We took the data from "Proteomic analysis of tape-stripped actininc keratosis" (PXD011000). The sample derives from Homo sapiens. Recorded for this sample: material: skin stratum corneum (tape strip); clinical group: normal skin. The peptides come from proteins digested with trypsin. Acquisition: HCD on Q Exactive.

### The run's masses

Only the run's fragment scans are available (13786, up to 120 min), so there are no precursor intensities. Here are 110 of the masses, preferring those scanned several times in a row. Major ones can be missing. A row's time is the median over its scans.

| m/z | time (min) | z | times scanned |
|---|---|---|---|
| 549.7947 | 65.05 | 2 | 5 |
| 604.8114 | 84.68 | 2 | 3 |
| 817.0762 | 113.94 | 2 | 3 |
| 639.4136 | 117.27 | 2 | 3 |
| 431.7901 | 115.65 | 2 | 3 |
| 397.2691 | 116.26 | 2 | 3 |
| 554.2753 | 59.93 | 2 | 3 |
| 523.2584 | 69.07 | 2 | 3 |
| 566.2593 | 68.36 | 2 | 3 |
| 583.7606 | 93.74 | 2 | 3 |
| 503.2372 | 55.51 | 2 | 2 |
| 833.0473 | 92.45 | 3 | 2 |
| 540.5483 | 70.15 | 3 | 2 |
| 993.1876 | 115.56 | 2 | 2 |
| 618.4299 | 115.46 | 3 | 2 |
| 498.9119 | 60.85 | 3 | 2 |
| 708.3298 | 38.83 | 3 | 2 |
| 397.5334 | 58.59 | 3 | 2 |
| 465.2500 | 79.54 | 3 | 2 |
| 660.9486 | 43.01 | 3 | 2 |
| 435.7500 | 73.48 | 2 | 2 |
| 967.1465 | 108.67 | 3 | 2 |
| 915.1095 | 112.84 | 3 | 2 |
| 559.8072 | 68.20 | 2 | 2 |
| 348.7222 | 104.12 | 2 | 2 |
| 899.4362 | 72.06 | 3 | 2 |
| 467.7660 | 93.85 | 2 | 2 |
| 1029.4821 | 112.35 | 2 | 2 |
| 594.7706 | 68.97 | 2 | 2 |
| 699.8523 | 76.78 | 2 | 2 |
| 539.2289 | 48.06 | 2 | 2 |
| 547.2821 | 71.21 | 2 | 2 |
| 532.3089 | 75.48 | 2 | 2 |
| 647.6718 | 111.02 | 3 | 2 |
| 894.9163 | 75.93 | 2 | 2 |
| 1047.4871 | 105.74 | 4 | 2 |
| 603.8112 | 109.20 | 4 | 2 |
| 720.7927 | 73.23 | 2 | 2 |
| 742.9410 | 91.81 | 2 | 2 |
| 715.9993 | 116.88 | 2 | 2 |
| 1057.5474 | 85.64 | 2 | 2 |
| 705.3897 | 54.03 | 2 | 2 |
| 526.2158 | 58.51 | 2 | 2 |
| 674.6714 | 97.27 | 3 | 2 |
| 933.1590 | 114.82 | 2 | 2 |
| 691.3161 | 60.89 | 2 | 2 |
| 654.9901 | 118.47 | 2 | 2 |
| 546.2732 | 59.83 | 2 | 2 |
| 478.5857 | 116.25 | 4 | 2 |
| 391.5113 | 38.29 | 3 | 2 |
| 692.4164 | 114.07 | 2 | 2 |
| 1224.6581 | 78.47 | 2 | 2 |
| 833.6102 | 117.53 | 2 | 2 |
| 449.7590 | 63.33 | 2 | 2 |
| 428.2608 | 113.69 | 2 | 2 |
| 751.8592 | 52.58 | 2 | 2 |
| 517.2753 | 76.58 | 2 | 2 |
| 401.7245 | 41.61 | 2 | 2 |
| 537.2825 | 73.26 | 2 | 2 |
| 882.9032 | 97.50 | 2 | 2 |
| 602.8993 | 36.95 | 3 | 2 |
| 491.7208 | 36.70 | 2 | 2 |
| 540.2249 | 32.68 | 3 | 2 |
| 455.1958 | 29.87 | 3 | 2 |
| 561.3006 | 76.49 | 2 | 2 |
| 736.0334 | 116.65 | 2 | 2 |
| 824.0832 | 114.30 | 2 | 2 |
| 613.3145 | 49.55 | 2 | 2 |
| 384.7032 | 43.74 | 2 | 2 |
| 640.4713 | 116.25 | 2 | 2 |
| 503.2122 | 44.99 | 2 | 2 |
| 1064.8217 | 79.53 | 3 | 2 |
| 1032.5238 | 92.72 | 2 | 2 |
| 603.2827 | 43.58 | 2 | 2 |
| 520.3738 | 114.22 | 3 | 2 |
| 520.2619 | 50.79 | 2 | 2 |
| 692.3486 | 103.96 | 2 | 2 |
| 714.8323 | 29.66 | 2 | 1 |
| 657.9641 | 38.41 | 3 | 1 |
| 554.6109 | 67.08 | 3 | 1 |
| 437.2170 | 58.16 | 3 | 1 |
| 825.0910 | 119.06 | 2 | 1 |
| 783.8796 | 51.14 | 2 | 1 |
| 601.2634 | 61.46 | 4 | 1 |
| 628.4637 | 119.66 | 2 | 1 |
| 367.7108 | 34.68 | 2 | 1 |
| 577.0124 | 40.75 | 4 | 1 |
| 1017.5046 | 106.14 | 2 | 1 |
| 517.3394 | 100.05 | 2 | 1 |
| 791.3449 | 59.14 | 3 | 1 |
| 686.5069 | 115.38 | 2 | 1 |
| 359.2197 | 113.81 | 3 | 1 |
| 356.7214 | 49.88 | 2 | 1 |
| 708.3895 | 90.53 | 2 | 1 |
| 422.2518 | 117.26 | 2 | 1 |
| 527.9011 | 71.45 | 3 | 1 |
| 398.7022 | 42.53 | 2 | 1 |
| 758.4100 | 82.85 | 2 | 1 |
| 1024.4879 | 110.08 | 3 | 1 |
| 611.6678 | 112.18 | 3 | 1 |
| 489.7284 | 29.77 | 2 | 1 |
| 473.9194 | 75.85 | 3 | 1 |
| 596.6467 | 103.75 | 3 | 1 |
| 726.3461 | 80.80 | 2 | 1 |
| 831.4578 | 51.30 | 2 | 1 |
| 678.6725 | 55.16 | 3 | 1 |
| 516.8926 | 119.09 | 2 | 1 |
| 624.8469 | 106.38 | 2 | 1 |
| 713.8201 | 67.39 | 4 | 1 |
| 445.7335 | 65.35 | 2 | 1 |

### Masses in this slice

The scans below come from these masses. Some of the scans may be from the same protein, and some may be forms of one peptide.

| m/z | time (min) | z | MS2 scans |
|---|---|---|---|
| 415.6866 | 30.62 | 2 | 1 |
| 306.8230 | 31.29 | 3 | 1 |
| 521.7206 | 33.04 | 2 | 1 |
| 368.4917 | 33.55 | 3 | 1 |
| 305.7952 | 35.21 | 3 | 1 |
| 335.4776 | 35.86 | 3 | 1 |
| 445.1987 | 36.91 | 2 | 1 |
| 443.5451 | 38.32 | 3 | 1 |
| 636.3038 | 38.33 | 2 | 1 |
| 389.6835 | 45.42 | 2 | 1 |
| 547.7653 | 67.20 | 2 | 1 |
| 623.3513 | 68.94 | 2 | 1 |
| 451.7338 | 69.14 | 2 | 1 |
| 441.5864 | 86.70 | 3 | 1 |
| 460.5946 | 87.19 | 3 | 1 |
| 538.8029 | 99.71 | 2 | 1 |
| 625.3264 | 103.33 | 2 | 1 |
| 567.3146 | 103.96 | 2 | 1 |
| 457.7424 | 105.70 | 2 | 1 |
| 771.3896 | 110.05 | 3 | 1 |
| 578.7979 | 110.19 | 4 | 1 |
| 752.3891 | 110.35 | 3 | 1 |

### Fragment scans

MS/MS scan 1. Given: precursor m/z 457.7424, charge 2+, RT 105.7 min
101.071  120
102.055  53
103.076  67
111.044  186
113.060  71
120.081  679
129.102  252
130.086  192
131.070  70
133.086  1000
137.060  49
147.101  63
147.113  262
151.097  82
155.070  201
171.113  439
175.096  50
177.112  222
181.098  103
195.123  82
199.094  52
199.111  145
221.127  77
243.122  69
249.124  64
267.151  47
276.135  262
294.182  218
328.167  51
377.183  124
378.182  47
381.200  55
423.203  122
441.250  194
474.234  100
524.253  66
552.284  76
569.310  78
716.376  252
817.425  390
Peak identities:
147.11: y1 +K
294.18: y2 +F
441.25: y3 +F
569.31: y4 +Q
716.38: y5 +F
817.43: y6 +T
199.11: b2 +PT
474.23: b4 +FQ
129.10: y1-H2O
130.09: y1-NH3
552.28: y4-NH3
181.10: b2-H2O
328.17: b3-H2O
171.11: a2
221.13: TF-CO internal
249.12: TF internal
276.14: FQ internal
377.18: TFQ internal
423.20: FQF internal
524.25: TFQF internal
101.07: imm(Q)
120.08: imm(F)
Peptide: PTFQFFK (99%)

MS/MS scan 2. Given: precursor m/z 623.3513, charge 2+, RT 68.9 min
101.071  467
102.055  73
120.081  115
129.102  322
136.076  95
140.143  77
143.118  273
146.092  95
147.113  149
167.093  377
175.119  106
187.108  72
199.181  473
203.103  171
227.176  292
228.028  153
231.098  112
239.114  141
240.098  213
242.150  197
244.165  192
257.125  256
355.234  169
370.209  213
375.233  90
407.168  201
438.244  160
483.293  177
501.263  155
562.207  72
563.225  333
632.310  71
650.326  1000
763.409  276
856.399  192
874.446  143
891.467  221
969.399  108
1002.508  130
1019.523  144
Peak identities:
147.11: y1 +K
244.17: y2 +P
438.24: y3 +H(+57.02)
650.33: y5 +PD
763.41: y6 +I
891.47: y7 +Q
1019.52: y8 +Q
227.18: b2 +IL
355.23: b3 +Q
483.29: b4 +Q
129.10: y1-H2O
632.31: y5-H2O
874.45: y7-NH3
1002.51: y8-NH3
501.26: y8-H2O^2+
199.18: a2
242.15: LQ internal
257.13: QQ internal
370.21: LQQ internal
407.17: PDH(+57.02) internal
101.07: imm(Q)
Peptide: ILQQIPDH(+57.02)PK (75%)

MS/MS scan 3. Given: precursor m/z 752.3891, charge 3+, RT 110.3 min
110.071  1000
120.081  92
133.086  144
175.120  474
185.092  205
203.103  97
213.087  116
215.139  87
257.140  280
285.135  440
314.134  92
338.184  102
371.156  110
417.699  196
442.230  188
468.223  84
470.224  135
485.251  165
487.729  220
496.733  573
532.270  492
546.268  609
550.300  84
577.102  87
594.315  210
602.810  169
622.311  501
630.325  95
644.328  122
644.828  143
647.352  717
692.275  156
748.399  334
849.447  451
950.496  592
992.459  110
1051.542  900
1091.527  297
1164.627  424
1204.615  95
Peak identities:
175.12: y1 +R
550.30: y4 +FLD
647.35: y5 +P
748.40: y6 +T
849.45: y7 +T
950.50: y8 +T
1051.54: y9 +T
1164.63: y10 +I
285.14: b2 +HF
485.25: b4 +SI
622.31: b5 +H
417.70: b7^2+ +PD
468.22: b8^2+ +T
992.46: b9 +G
496.73: b9^2+
1091.53: b10 +V
546.27: b10^2+
1204.62: b11 +I
602.81: b11^2+
630.33: y5-NH3
487.73: b9-H2O^2+
644.33: b12-H2O^2+
257.14: a2
594.32: a5
185.09: PD-CO internal
203.10: TT internal
213.09: PD internal
215.14: IT internal
314.13: PDT internal
338.18: SIH internal
371.16: PDTG internal
470.22: PDTGV internal
110.07: imm(H)
120.08: imm(F)
644.83: b12-H2O^2+ 13C
Peptide: HFSIHPDTGVITTTTPFLDR (99%)

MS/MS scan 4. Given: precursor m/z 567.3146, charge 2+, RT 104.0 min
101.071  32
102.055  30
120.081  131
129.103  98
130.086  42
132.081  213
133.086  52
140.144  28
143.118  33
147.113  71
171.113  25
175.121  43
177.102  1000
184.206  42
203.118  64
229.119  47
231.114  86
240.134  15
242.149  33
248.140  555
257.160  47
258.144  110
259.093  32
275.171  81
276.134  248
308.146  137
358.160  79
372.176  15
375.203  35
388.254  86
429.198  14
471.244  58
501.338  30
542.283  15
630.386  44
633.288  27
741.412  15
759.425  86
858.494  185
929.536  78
Peak identities:
147.11: y1 +K
275.17: y2 +Q
388.25: y3 +I
501.34: y4 +I
630.39: y5 +E
759.43: y6 +E
858.49: y7 +V
929.54: y8 +A
276.13: b2 +(+57.02)-FA
375.20: b3 +V
633.29: b5 +EE
129.10: y1-H2O
130.09: y1-NH3
257.16: y2-H2O
258.14: y2-NH3
741.41: y6-H2O
177.10: a1
248.14: a2
143.12: AV-CO internal
171.11: AV internal
229.12: VE internal
242.15: IQ internal
259.09: EE internal
358.16: VEE internal
372.18: EEI internal
429.20: AVEE internal
471.24: VEEI internal
101.07: imm(Q)
102.06: imm(E)
120.08: imm(F)
Peptide: (+57.02)-FAVEEIIQK (85%)

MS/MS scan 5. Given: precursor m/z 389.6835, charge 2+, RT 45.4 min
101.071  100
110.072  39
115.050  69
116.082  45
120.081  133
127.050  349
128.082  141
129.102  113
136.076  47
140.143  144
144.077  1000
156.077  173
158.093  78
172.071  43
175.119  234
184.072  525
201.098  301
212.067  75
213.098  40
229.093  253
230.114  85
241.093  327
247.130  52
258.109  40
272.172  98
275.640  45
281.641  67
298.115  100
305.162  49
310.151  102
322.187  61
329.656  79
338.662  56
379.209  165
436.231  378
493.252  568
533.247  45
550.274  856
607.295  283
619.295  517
Peak identities:
175.12: y1 +R
436.23: y3 +FN
493.25: y4 +G
247.13: y4^2+
550.27: y5 +G
275.64: y5^2+
607.30: y6 +G
115.05: b2 +GG
172.07: b3 +G
229.09: b4 +G
158.09: y1-NH3
533.25: y5-NH3
144.08: a3
201.10: a4
120.08: imm(F)
Peptide: GGGGGGFNR (98%)

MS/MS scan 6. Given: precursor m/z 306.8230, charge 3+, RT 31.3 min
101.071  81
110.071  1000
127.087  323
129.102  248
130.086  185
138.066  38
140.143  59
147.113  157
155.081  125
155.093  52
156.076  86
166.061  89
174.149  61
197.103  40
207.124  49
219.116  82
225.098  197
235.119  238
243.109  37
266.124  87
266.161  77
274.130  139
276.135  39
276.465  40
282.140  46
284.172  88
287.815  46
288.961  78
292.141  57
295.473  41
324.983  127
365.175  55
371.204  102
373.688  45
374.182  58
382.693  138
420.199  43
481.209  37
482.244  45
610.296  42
Peak identities:
147.11: y1 +K
284.17: y2 +H
371.20: y3 +S
382.69: y6^2+ +HQQ
287.82: y7^3+ +P
155.08: b2 +GP
292.14: b3 +H
420.20: b4 +Q
129.10: y1-H2O
130.09: y1-NH3
266.16: y2-H2O
610.30: y5-NH3
373.69: y6-H2O^2+
374.18: y6-NH3^2+
274.13: b3-H2O
127.09: a2
197.10: SH-CO internal
207.12: PH-CO internal
225.10: SH internal
235.12: PH internal
266.12: HQ internal
101.07: imm(Q)
110.07: imm(H)
Peptide: GPHQQSHK (99%)

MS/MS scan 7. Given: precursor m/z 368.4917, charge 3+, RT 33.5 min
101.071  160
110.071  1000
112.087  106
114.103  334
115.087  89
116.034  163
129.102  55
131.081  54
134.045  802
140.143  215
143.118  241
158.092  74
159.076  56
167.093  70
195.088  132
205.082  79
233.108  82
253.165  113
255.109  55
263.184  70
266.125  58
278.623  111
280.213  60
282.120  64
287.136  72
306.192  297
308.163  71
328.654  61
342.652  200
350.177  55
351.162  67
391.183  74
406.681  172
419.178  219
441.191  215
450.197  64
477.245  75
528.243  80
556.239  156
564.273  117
Peak identities:
134.05: y1 +D
205.08: y2 +A
195.09: b2 +HG
282.12: b3 +S
419.18: b4 +H
556.24: b5 +H
278.62: b5^2+
342.65: b6^2+ +Q
406.68: b7^2+ +Q
450.20: b8^2+ +S
116.03: y1-H2O
441.19: b8-H2O^2+
167.09: a2
391.18: a4
528.24: a5
131.08: SA-CO internal
159.08: SA internal
266.13: HQ internal
287.14: QSA internal
101.07: imm(Q)
110.07: imm(H)
Peptide: HGSHHQQSAD (99%)

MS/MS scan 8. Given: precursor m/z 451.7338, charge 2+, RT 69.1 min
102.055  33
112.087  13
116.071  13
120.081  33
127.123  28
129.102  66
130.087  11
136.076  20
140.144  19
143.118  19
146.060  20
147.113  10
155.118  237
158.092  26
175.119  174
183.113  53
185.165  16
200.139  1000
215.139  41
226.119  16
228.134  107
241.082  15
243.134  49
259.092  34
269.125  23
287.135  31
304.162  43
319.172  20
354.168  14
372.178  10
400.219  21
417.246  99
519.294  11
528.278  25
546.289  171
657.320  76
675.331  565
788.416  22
Peak identities:
175.12: y1 +R
304.16: y2 +E
417.25: y3 +L
546.29: y4 +E
675.33: y5 +E
788.42: y6 +L
228.13: b2 +(+57.02)-GL
158.09: y1-NH3
287.14: y2-NH3
400.22: y3-NH3
528.28: y4-H2O
657.32: y5-H2O
200.14: a2
215.14: LE-CO internal
241.08: EE-H2O internal
243.13: LE internal
259.09: EE internal
354.17: LEE-H2O internal
372.18: LEE internal
102.06: imm(E)
112.09: imm(R-NH3)
Peptide: (+57.02)-GLEELER (85%)

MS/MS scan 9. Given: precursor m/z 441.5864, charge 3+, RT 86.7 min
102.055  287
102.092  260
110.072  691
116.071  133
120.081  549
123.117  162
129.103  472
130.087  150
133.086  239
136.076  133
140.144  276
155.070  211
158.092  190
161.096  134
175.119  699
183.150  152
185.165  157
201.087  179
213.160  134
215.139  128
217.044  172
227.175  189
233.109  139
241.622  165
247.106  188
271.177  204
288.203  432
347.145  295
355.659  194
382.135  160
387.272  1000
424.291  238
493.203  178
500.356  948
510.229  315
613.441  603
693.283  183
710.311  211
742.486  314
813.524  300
Peak identities:
175.12: y1 +R
288.20: y2 +L
387.27: y3 +V
500.36: y4 +I
613.44: y5 +L
742.49: y6 +E
813.52: y7 +A
510.23: b4
710.31: b6 +AE
355.66: b6^2+
158.09: y1-NH3
271.18: y2-NH3
493.20: b4-NH3
247.11: b4-NH3^2+
693.28: b6-NH3
347.15: b6-NH3^2+
185.17: IV-CO internal
201.09: AE internal
213.16: IV internal
227.18: LI internal
382.14: DEH internal
102.06: imm(E)
110.07: imm(H)
Peptide: KDEHAELIVLR (99%)

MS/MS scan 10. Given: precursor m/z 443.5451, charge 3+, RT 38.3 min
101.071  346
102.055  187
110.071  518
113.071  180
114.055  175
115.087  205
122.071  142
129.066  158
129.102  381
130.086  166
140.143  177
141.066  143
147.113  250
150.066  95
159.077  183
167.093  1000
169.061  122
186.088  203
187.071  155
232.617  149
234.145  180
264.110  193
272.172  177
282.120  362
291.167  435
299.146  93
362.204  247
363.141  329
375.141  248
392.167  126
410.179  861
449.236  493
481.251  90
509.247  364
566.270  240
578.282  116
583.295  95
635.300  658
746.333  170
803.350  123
Peak identities:
147.11: y1 +K
234.15: y2 +S
291.17: y3 +G
362.20: y4 +A
449.24: y5 +S
578.28: y6 +E
635.30: y7 +G
282.12: b2 +(+57.02)-HS
410.18: b3 +Q
509.25: b4 +V
566.27: b5 +G
129.10: y1-H2O
130.09: y1-NH3
746.33: y8-NH3
803.35: y9-NH3
264.11: b2-H2O
392.17: b3-H2O
167.09: a1
481.25: a4
129.07: AG internal
141.07: SA-H2O internal
159.08: SA internal
169.06: GE-H2O internal
186.09: GQ internal
187.07: GE internal
101.07: imm(Q)
102.06: imm(E)
110.07: imm(H)
Peptide: (+57.02)-HSQVGQGESAGSK (45%); alternatively H(+57.02)SQVGQGESAGSK (30%)

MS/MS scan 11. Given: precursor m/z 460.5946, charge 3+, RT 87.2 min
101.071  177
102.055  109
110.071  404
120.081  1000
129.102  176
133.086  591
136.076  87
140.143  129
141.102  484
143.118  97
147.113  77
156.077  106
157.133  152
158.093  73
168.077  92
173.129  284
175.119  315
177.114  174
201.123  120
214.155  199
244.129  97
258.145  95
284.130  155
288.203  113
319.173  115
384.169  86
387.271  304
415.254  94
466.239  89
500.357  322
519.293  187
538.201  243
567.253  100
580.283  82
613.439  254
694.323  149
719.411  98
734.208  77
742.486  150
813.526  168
Compared with scan 9, the neutral mass is about 57.02 Da heavier. Recurring here: scan 9's y1, y2, y3, y4, y5, y6 and y7. Moved by the same mass, divided by the ion's charge: scan 9's b4 to 567.25, b6^2+ to 384.17.
Peak identities:
175.12: y1 +R
288.20: y2 +L
387.27: y3 +V
500.36: y4 +I
613.44: y5 +L
742.49: y6 +E
813.53: y7 +A
244.13: b2 +KD
567.25: b4 +EH(+57.02)
284.13: b4^2+
384.17: b6^2+ +AE
158.09: y1-NH3
102.06: imm(E)
110.07: imm(H)
Peptide: KDEH(+57.02)AELIVLR (55%); alternatively KDE(+57.02)HAELIVLR (15%)

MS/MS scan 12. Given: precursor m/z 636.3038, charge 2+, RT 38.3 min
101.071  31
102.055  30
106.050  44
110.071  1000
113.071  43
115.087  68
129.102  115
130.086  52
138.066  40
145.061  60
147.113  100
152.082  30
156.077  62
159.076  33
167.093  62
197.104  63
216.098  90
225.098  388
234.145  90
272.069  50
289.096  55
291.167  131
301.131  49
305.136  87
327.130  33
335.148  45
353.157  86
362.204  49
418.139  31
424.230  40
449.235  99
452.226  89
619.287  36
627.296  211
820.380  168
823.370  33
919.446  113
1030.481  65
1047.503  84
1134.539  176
Peak identities:
147.11: y1 +K
234.15: y2 +S
291.17: y3 +G
362.20: y4 +A
449.24: y5 +S
820.38: y9
919.45: y10 +V
1047.50: y11 +Q
1134.54: y12 +S
225.10: b2 +HS
353.16: b3 +Q
452.23: b4 +V
823.37: b8
129.10: y1-H2O
130.09: y1-NH3
1030.48: y11-NH3
335.15: b3-H2O
197.10: a2
424.23: a4
627.30: prec-H2O^2+
145.06: GS internal
159.08: SA internal
216.10: SQ internal
101.07: imm(Q)
102.06: imm(E)
110.07: imm(H)
Peptide: HSQVGQGESAGSK (99%)

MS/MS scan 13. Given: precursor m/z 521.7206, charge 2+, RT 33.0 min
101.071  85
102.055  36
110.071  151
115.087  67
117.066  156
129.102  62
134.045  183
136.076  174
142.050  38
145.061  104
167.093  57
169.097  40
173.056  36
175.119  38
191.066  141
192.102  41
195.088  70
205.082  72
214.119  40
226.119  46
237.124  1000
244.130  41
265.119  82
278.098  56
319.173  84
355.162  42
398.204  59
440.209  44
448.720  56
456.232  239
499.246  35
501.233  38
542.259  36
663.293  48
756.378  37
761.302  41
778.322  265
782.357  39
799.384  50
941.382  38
Peak identities:
134.05: y1 +D
191.07: y2 +G
278.10: y3 +S
663.29: y6 +KEQ
778.32: y7 +D
941.38: y8 +Y
265.12: b2 +TY
173.06: y2-H2O
761.30: y7-NH3
237.12: a2
117.07: SG-CO internal
145.06: SG internal
244.13: DK internal
501.23: DKEQ internal
101.07: imm(Q)
102.06: imm(E)
136.08: imm(Y)
Peptide: TYDKEQSGD (99%)

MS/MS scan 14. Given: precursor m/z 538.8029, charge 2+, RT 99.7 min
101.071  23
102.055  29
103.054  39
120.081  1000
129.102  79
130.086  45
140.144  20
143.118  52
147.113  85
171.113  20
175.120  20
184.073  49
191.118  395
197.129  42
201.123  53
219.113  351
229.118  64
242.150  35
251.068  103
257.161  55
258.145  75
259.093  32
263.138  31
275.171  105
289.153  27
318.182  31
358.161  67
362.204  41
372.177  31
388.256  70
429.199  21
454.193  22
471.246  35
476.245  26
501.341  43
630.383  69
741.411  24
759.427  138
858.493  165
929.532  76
Against scan 4, the neutral mass is about 57.02 Da lighter. Recurring here: that scan's y1, y2, y3, y4, y5, y6, y7 and y8. Shifted by that mass: scan 4's b2 to 219.11, b3 to 318.18.
Peak identities:
147.11: y1 +K
275.17: y2 +Q
388.26: y3 +I
501.34: y4 +I
630.38: y5 +E
759.43: y6 +E
858.49: y7 +V
929.53: y8 +A
219.11: b2 +FA
318.18: b3 +V
129.10: y1-H2O
130.09: y1-NH3
257.16: y2-H2O
258.15: y2-NH3
741.41: y6-H2O
191.12: a2
143.12: AV-CO internal
171.11: AV internal
201.12: VE-CO internal
229.12: VE internal
242.15: IQ internal
259.09: EE internal
358.16: VEE internal
372.18: EEI internal
429.20: AVEE internal
471.25: VEEI internal
101.07: imm(Q)
102.06: imm(E)
120.08: imm(F)
Peptide: FAVEEIIQK (99%)

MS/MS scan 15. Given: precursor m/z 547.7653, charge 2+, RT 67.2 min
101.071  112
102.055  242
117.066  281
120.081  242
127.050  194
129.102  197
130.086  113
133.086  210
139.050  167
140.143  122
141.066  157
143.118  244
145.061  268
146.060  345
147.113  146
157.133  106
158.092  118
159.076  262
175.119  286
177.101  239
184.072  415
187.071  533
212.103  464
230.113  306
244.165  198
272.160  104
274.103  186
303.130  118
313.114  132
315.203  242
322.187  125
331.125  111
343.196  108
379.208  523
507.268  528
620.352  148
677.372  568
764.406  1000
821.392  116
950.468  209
Peak identities:
175.12: y1 +R
322.19: y2 +F
379.21: y3 +G
507.27: y4 +Q
620.35: y5 +I
677.37: y6 +G
764.41: y7 +S
950.47: y9 +GE
145.06: b2 +GS
331.13: b4 +GE
158.09: y1-NH3
127.05: b2-H2O
184.07: b3-H2O
313.11: b4-H2O
117.07: a2
303.13: a4
159.08: GE-CO internal
187.07: GE internal
274.10: SGE internal
101.07: imm(Q)
102.06: imm(E)
120.08: imm(F)
Peptide: GSGESGIQGFR (99%)

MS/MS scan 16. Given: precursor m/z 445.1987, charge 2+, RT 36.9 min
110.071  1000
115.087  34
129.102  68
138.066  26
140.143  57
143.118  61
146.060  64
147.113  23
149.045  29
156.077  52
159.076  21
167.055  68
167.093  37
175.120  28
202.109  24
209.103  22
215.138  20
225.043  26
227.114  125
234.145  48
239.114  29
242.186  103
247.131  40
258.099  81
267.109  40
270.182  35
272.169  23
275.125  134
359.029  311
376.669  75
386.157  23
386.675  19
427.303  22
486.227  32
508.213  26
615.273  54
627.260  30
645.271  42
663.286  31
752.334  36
Peak identities:
227.11: y2 +HA
486.23: y5 +AST
615.27: y6 +E
752.33: y7 +H
376.67: y7^2+
275.13: b2 +HH
663.29: b6
209.10: y2-H2O
386.16: b3-H2O
645.27: b6-H2O
247.13: a2
159.08: AS internal
239.11: TH internal
267.11: HE internal
110.07: imm(H)
Peptide: HHEASTHA (98%)

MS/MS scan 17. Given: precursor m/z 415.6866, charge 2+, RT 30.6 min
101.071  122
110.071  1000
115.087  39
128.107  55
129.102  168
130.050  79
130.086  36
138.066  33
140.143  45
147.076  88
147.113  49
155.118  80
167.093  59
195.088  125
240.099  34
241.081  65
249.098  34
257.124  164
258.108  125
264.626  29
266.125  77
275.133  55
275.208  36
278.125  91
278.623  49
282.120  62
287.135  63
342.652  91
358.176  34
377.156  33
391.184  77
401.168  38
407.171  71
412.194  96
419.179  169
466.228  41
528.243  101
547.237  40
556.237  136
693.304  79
Compared with scan 7, this peptide measures about 273.09 Da lighter. Shared peaks include scan 7's b2, b3, b4, b5, b5^2+ and b6^2+.
Peak identities:
147.08: y1 +Q
275.13: y2 +Q
412.19: y3 +H
693.30: y6 +GSH
195.09: b2 +HG
282.12: b3 +S
419.18: b4 +H
556.24: b5 +H
278.62: b5^2+
342.65: b6^2+ +Q
130.05: y1-NH3
257.12: y2-H2O
258.11: y2-NH3
401.17: b4-H2O
167.09: a2
391.18: a4
528.24: a5
407.17: prec-NH3^2+
266.13: HQ internal
101.07: imm(Q)
110.07: imm(H)
Peptide: HGSHHQQ (99%)

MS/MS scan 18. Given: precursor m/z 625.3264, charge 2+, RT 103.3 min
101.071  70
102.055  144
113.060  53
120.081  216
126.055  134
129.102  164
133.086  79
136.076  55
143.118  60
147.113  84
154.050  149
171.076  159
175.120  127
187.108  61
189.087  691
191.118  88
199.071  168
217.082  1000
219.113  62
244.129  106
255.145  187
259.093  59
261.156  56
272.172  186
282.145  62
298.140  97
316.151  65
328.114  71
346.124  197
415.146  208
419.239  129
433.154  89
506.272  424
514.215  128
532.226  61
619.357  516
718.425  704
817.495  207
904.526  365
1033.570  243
Peak identities:
175.12: y1 +R
272.17: y2 +P
419.24: y3 +F
506.27: y4 +S
619.36: y5 +L
718.43: y6 +V
817.50: y7 +V
904.53: y8 +S
1033.57: y9 +E
217.08: b2 +SE
346.12: b3 +E
433.15: b4 +S
532.23: b5 +V
255.15: y2-NH3
199.07: b2-H2O
328.11: b3-H2O
415.15: b4-H2O
514.22: b5-H2O
189.09: a2
187.11: SV internal
259.09: EE internal
298.14: ESV-H2O internal
316.15: ESV internal
102.06: imm(E)
120.08: imm(F)
Peptide: SEESVVLSFPR (99%)

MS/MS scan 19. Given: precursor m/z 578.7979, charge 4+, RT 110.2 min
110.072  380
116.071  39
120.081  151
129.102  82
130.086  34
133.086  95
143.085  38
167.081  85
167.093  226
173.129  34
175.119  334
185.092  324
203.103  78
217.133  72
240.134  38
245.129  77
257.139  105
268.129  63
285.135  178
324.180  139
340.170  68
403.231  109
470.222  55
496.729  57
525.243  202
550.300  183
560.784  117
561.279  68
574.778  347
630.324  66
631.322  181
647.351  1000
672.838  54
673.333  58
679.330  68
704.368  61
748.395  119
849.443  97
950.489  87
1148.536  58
Compared with scan 3, the neutral mass is about 57.02 Da heavier. Shared peaks include scan 3's b2, y1, y4, y5, y6, y7 and y8. Shifted by that mass, divided by the ion's charge: scan 3's b5 to 679.33, b8^2+ to 496.73, b9^2+ to 525.24, b10 to 1148.54, b10^2+ to 574.78.
Peak identities:
175.12: y1 +R
403.23: y3 +LD
550.30: y4 +F
647.35: y5 +P
324.18: y5^2+
748.40: y6 +T
849.44: y7 +T
950.49: y8 +T
285.14: b2 +HF
679.33: b5 +SIH(+57.02)
340.17: b5^2+
496.73: b8^2+ +PDT
525.24: b9^2+ +G
1148.54: b10 +V
574.78: b10^2+
631.32: b11^2+ +I
630.32: y5-NH3
672.84: b12-H2O^2+
257.14: a2
185.09: TT-H2O internal
203.10: TT internal
217.13: PF-CO internal
245.13: PF internal
470.22: PDTGV internal
110.07: imm(H)
120.08: imm(F)
Peptide: HFSIH(+57.02)PDTGVITTTTPFLDR (65%)

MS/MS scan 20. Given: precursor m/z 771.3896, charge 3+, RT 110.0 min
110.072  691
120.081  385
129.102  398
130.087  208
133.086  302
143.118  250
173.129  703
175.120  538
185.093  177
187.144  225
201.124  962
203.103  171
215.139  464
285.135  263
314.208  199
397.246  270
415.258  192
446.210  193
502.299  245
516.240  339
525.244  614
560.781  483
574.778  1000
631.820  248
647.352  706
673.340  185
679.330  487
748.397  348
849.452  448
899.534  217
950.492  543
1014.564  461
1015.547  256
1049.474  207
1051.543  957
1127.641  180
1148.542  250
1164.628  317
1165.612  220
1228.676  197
Peak identities:
175.12: y1 +R
647.35: y5
748.40: y6 +T
849.45: y7 +T
950.49: y8 +T
1051.54: y9 +T
1164.63: y10 +I
285.14: b2 +HF
679.33: b5 +SIH(+57.02)
446.21: b7^2+ +PD
1049.47: b9 +TG
525.24: b9^2+
1148.54: b10 +V
574.78: b10^2+
516.24: b9-H2O^2+
173.13: SI-CO internal
185.09: TT-H2O internal
187.14: IT-CO internal
201.12: SI internal
203.10: TT internal
215.14: IT internal
314.21: VIT internal
415.26: VITT internal
110.07: imm(H)
120.08: imm(F)
Peptide: HFSIH(+57.02)PDTGVITTTTPFLDR (35%)

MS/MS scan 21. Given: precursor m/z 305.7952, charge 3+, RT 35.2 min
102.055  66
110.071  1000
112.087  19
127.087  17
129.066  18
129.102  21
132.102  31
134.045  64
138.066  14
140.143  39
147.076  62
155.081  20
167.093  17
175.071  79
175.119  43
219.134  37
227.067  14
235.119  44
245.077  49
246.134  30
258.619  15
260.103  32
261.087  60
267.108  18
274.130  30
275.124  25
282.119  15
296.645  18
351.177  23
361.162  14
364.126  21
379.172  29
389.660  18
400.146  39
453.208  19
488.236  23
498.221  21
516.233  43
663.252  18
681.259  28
Peak identities:
134.05: y1 +D
400.15: y3 +HE
681.26: y6 +GSH
389.66: y7^2+ +P
235.12: b2 +HP
379.17: b4 +GS
516.23: b5 +H
258.62: b5^2+
245.08: y2-H2O
260.10: y4-H2O^2+
663.25: y6-H2O
274.13: b3-H2O
361.16: b4-H2O
498.22: b5-H2O
351.18: a4
488.24: a5
127.09: PG-CO internal
155.08: PG internal
267.11: HE internal
275.12: HH internal
282.12: GSH internal
102.06: imm(E)
110.07: imm(H)
Peptide: HPGSHHED (99%)

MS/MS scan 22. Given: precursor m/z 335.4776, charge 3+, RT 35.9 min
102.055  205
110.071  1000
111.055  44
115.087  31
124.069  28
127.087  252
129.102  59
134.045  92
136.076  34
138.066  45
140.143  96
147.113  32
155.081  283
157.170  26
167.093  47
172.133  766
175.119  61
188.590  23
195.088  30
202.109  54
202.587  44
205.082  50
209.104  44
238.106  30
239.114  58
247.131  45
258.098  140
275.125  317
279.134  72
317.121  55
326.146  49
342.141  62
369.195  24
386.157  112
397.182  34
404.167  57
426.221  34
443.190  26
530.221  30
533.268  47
Peak identities:
134.05: y1 +D
205.08: y2 +A
342.14: y3 +H
443.19: y4 +T
530.22: y5 +S
275.13: b2 +HH
138.07: b2^2+
404.17: b3 +E
202.59: b3^2+
238.11: b4^2+ +A
386.16: b3-H2O
247.13: a2
209.10: HA internal
239.11: TH internal
326.15: STH internal
397.18: ASTH internal
102.06: imm(E)
110.07: imm(H)
Peptide: HHEASTHAD (99%)

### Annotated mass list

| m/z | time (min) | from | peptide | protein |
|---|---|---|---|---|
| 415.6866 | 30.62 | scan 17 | HGSHHQQ | FLG |
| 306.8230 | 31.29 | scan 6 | GPHQQSHK | FLG |
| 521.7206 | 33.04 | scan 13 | TYDKEQSGD | FLG |
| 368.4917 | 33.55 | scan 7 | HGSHHQQSAD | FLG |
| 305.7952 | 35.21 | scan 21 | HPGSHHED | FLG |
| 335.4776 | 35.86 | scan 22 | HHEASTHAD | FLG |
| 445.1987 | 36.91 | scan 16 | HHEASTHA | FLG |
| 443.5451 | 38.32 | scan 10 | (+57.02)-HSQVGQGESAGSK (only a guess) | FLG, if the peptide is right |
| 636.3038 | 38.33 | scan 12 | HSQVGQGESAGSK | FLG |
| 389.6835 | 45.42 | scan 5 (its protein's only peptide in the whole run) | GGGGGGFNR | GAR1 (rests on one peptide) |
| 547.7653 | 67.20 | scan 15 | GSGESGIQGFR | a variant or close relative of DMKN |
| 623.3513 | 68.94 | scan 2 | ILQQIPDH(+57.02)PK (uncertain) | DSC1, if the peptide is right |
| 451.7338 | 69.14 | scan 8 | (+57.02)-GLEELER | SERPINB12 |
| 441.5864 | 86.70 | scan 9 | KDEHAELIVLR | NEU2 |
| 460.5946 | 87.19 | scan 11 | KDEH(+57.02)AELIVLR (uncertain) | NEU2, if the peptide is right |
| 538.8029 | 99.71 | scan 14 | FAVEEIIQK | LXN |
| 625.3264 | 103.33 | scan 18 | SEESVVLSFPR | SERPINB12 |
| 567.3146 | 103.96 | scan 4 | (+57.02)-FAVEEIIQK | LXN |
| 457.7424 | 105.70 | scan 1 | PTFQFFK | TXN |
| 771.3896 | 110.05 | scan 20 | HFSIH(+57.02)PDTGVITTTTPFLDR (only a guess) | DSC1, if the peptide is right |
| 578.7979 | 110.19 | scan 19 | HFSIH(+57.02)PDTGVITTTTPFLDR (uncertain) | DSC1, if the peptide is right |
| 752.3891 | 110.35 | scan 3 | HFSIHPDTGVITTTTPFLDR | DSC1 |

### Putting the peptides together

- Scans 6, 7, 12, 13, 16, 17, 21 and 22: 8 peptides of Filaggrin (FLG, P20930). These scans cover residues 1417-1424, 1573-1585, 1956-1963, 2193-2201, 2330-2339 and 2858-2866 of its 4061 residues. Scan 10 may belong here too.
- Scans 8 and 18: 2 peptides of Serpin B12 (SERPINB12, Q96P63). These scans cover residues 268-274 and 291-301 of its 405 residues.